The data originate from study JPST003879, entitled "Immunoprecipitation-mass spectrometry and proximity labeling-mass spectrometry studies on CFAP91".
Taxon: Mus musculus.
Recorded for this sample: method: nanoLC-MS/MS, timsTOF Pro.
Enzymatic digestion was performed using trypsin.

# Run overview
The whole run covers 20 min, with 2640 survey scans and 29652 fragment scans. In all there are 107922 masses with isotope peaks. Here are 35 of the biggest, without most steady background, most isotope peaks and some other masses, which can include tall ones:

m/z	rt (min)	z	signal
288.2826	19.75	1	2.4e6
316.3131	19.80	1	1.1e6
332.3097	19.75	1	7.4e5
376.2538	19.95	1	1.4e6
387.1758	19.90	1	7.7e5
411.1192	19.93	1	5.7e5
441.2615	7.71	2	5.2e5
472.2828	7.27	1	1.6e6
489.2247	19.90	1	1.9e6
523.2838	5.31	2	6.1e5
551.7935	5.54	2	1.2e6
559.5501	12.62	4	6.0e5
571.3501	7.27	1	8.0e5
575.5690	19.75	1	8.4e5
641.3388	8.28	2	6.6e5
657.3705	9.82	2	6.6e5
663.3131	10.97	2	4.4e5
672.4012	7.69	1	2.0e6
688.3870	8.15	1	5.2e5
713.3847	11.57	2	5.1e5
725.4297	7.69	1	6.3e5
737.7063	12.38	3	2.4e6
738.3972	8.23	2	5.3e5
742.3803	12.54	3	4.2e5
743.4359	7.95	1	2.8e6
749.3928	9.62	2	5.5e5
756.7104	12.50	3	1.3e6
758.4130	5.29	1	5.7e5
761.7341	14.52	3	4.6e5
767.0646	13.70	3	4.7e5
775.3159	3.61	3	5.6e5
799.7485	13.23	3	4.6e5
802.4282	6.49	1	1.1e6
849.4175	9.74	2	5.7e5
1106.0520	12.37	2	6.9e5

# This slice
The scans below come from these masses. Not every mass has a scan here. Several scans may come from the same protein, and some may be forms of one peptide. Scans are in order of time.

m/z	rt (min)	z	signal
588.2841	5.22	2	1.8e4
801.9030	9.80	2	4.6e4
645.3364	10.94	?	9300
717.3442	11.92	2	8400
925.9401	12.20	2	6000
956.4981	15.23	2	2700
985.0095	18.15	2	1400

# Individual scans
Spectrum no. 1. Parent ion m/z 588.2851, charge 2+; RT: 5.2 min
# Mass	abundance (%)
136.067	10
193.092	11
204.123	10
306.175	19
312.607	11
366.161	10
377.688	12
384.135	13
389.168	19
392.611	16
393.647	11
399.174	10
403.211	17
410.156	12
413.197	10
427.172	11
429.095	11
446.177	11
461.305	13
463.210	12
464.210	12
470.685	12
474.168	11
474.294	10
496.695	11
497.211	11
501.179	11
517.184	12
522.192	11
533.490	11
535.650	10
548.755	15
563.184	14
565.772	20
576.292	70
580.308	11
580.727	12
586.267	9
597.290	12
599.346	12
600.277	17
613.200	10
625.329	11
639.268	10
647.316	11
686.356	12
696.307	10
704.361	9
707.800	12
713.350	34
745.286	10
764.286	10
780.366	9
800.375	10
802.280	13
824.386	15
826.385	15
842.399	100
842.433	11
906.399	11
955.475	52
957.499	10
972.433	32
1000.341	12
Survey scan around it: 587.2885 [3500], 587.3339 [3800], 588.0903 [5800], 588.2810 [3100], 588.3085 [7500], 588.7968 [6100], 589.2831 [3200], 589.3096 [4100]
Assigned peaks: a1 = 193.09; a2 = 306.18; y8-NH3++ = 413.20; y5-NH3 = 446.18; b3 = 463.21; y6 = 576.29; b4 = 600.28; b5 = 713.35; b6 = 800.38; y8-H2O = 824.39; y8 = 842.40; y9 = 955.48; b8 = 972.43
ID: [Carbamidomethyl]-YLEHLSGDGK
Certainty: highly likely, 85%
Competing matches: something else (less likely, 15%)
From: ATP-dependent 6-phosphofructokinase, platelet type (Pfkp, Q9WUA3)

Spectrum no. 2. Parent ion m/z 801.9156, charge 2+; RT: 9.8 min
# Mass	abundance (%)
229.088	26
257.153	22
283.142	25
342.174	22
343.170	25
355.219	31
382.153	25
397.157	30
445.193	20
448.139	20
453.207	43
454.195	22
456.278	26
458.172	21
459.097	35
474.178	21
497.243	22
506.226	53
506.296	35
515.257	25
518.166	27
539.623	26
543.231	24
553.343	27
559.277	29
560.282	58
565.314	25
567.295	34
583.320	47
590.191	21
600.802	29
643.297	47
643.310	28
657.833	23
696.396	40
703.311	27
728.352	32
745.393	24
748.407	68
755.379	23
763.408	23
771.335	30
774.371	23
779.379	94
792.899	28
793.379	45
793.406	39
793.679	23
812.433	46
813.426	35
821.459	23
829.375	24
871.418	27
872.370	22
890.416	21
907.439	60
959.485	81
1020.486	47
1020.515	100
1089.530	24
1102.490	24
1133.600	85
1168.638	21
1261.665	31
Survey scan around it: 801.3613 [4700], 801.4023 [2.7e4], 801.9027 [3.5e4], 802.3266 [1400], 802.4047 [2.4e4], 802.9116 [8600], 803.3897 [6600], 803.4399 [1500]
Assigned peaks: b3 = 342.17; b4-NH3 = 453.21; b5-H2O = 565.31; y10++ = 567.30; b5 = 583.32; b6 = 696.40; y7 = 779.38; precursor-NH3++ = 793.41; y8-NH3 = 890.42; y8 = 907.44; y9 = 1020.52; y10 = 1133.60; y11 = 1261.67
ID: NNLQIIQSSSEIEK
Certainty: highly likely, 90%
Competing matches: nothing close
From: glycerol kinase (Gykl1, Q8C635)

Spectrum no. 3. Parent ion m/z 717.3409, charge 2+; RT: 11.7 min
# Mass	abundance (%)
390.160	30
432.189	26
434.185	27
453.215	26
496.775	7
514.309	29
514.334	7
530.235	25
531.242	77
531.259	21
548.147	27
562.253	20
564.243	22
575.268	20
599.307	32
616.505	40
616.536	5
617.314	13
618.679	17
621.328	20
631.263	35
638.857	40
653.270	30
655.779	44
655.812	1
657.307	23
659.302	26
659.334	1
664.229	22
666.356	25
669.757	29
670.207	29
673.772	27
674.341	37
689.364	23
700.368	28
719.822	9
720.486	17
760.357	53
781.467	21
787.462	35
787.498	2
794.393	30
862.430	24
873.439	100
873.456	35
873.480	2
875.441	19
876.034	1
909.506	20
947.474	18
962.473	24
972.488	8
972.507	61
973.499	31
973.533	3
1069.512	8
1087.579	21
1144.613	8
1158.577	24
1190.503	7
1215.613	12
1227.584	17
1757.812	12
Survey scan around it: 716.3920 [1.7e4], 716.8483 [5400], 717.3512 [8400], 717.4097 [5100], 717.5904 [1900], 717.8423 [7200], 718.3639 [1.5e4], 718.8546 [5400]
Assigned peaks: y5 = 531.26; y11-H2O++ = 599.31; y6 = 659.30; b6 = 674.34; y7 = 760.36; y8 = 873.44; y9 = 972.51; b10-H2O = 1069.51; y10 = 1158.58; y11 = 1215.61
ID: SMGWVLTQSPDGR
Certainty: almost certain, 99%
Competing matches: nothing close
From: glycerol kinase (Gykl1, Q8C635)

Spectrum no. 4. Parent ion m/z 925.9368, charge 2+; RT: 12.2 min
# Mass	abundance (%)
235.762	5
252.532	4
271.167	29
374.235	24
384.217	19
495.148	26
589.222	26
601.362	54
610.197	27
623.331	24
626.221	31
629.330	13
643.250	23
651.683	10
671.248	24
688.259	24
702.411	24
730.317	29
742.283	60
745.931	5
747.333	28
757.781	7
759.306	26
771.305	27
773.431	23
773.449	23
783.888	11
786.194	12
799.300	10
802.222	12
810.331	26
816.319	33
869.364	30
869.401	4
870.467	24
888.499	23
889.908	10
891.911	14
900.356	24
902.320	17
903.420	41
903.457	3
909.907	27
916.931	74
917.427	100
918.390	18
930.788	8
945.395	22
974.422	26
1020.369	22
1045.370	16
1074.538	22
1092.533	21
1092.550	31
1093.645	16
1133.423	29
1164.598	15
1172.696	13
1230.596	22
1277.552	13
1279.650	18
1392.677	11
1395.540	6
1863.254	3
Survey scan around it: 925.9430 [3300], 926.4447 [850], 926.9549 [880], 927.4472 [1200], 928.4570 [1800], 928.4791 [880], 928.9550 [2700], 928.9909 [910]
Assigned peaks: y3 = 374.24; y5 = 601.36; b5-NH3 = 671.25; b5 = 688.26; y6 = 702.41; b6-NH3 = 742.28; b6 = 759.31; y7 = 773.45; b7-NH3 = 799.30; b7 = 816.32; y8-H2O = 870.47; precursor-H2O++ = 916.93; precursor-NH3++ = 917.43; b8-H2O = 945.40; y10-H2O = 1074.54; y10 = 1092.55; y13 = 1392.68
ID: [Carbamidomethyl]-QLC[Carbamidomethyl]DNAGFDATNILNK
Certainty: more likely than not, 75%
Competing matches: something else (less likely, 25%)
From: T-complex protein 1 subunit eta (Cct7, P80313), if the peptide is right

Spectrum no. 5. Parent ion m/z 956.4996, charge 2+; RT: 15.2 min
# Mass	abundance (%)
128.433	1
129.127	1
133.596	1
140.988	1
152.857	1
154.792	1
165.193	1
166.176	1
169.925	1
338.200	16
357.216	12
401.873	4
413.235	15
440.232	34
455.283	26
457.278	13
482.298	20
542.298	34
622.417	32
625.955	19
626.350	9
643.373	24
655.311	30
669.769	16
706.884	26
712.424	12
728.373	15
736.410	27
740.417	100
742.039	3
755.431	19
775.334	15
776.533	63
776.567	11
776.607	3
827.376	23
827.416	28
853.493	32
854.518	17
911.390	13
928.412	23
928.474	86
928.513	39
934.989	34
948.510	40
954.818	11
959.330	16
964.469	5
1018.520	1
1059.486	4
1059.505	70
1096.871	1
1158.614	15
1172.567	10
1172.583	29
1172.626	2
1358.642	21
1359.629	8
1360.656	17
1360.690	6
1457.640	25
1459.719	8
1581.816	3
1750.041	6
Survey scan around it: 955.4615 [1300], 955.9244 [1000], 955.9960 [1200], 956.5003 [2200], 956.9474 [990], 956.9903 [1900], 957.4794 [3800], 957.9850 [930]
Assigned peaks: y3 = 440.23; b4 = 455.28; a7 = 712.42; b7 = 740.42; y7 = 827.42; b8 = 853.49; y8 = 928.47; y9 = 1059.51; y10 = 1172.58; y12 = 1358.64
ID: IIEVVDAIMTTAQSHQR
Certainty: highly likely, 90%
Competing matches: nothing close
From: ATP-dependent 6-phosphofructokinase, platelet type (Pfkp, Q9WUA3)

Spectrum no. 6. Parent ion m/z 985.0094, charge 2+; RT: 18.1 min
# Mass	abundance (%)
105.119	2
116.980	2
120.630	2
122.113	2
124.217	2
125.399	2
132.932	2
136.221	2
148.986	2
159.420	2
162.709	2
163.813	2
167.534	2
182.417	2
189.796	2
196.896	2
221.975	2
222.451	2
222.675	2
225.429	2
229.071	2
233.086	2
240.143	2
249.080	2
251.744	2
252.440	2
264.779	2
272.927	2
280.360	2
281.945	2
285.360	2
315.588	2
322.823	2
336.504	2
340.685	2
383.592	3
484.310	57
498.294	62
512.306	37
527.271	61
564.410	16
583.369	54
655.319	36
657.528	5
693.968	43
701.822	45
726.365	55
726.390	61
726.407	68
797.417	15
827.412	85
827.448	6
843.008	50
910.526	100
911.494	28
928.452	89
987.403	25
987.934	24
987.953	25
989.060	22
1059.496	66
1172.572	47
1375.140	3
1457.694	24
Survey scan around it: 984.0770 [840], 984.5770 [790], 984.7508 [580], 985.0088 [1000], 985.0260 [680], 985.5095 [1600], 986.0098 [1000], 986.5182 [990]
Compared with scan 5, this peptide measures about 57.02 Da heavier. Shared peaks include scan 5's y7, y9 and y10. Moved by the same mass: scan 5's b4 to 512.31, b8 to 910.53.
Assigned peaks: a4 = 484.31; b4 = 512.31; y4 = 527.27; y5 = 655.32; y6 = 726.37; b6 = 726.41; y7 = 827.41; b8 = 910.53; y8 = 928.45; y9 = 1059.50; y10 = 1172.57; y13 = 1457.69
ID: [Carbamidomethyl]-IIEVVDAIMTTAQSHQR
Certainty: more likely than not, 70%
Competing matches: something else (less likely, 30%)
From: ATP-dependent 6-phosphofructokinase, platelet type (Pfkp, Q9WUA3), if the peptide is right

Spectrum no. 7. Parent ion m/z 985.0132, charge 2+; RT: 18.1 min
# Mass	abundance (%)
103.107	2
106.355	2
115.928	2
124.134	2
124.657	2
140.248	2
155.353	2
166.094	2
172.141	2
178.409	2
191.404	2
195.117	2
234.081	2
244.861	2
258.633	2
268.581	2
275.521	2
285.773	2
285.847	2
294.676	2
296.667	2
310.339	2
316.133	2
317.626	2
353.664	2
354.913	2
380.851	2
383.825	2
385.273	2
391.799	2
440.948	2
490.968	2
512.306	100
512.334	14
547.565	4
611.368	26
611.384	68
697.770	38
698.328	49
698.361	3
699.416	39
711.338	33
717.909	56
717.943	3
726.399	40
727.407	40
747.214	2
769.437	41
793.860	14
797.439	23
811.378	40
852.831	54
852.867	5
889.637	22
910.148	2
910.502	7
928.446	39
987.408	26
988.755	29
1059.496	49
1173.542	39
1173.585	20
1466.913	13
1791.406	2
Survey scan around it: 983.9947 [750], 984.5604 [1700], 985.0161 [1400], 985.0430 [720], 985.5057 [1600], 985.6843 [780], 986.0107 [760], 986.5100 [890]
Assigned peaks: b4 = 512.31; b5 = 611.38; b6 = 726.40; a7 = 769.44; b7 = 797.44; y8 = 928.45; y9 = 1059.50
ID: [Carbamidomethyl]-IIEVVDAIMTTAQSHQR
Certainty: less likely, 25%
Competing matches: something else (more likely than not, 75%)
From: ATP-dependent 6-phosphofructokinase, platelet type (Pfkp, Q9WUA3), if the peptide is right

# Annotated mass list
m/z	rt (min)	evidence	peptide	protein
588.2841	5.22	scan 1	[Carbamidomethyl]-YLEHLSGDGK	Pfkp
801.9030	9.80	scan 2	NNLQIIQSSSEIEK	Gykl1
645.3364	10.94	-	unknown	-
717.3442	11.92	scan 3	SMGWVLTQSPDGR	Gykl1
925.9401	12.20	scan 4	[Carbamidomethyl]-QLC[Carbamidomethyl]DNAGFDATNILNK (uncertain)	Cct7, if the peptide is right
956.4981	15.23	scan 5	IIEVVDAIMTTAQSHQR	Pfkp
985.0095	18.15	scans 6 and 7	[Carbamidomethyl]-IIEVVDAIMTTAQSHQR (uncertain)	Pfkp, if the peptide is right

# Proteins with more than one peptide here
- Scans 1 and 5: 2 peptides of ATP-dependent 6-phosphofructokinase, platelet type (Pfkp, Q9WUA3). These scans cover residues 15-24 and 193-209 of its 784 residues. Scans 6 and 7 may belong here too.
- Scans 2 and 3: 2 peptides of glycerol kinase (Gykl1, Q8C635). These scans cover residues 334-347 and 510-522 of its 549 residues.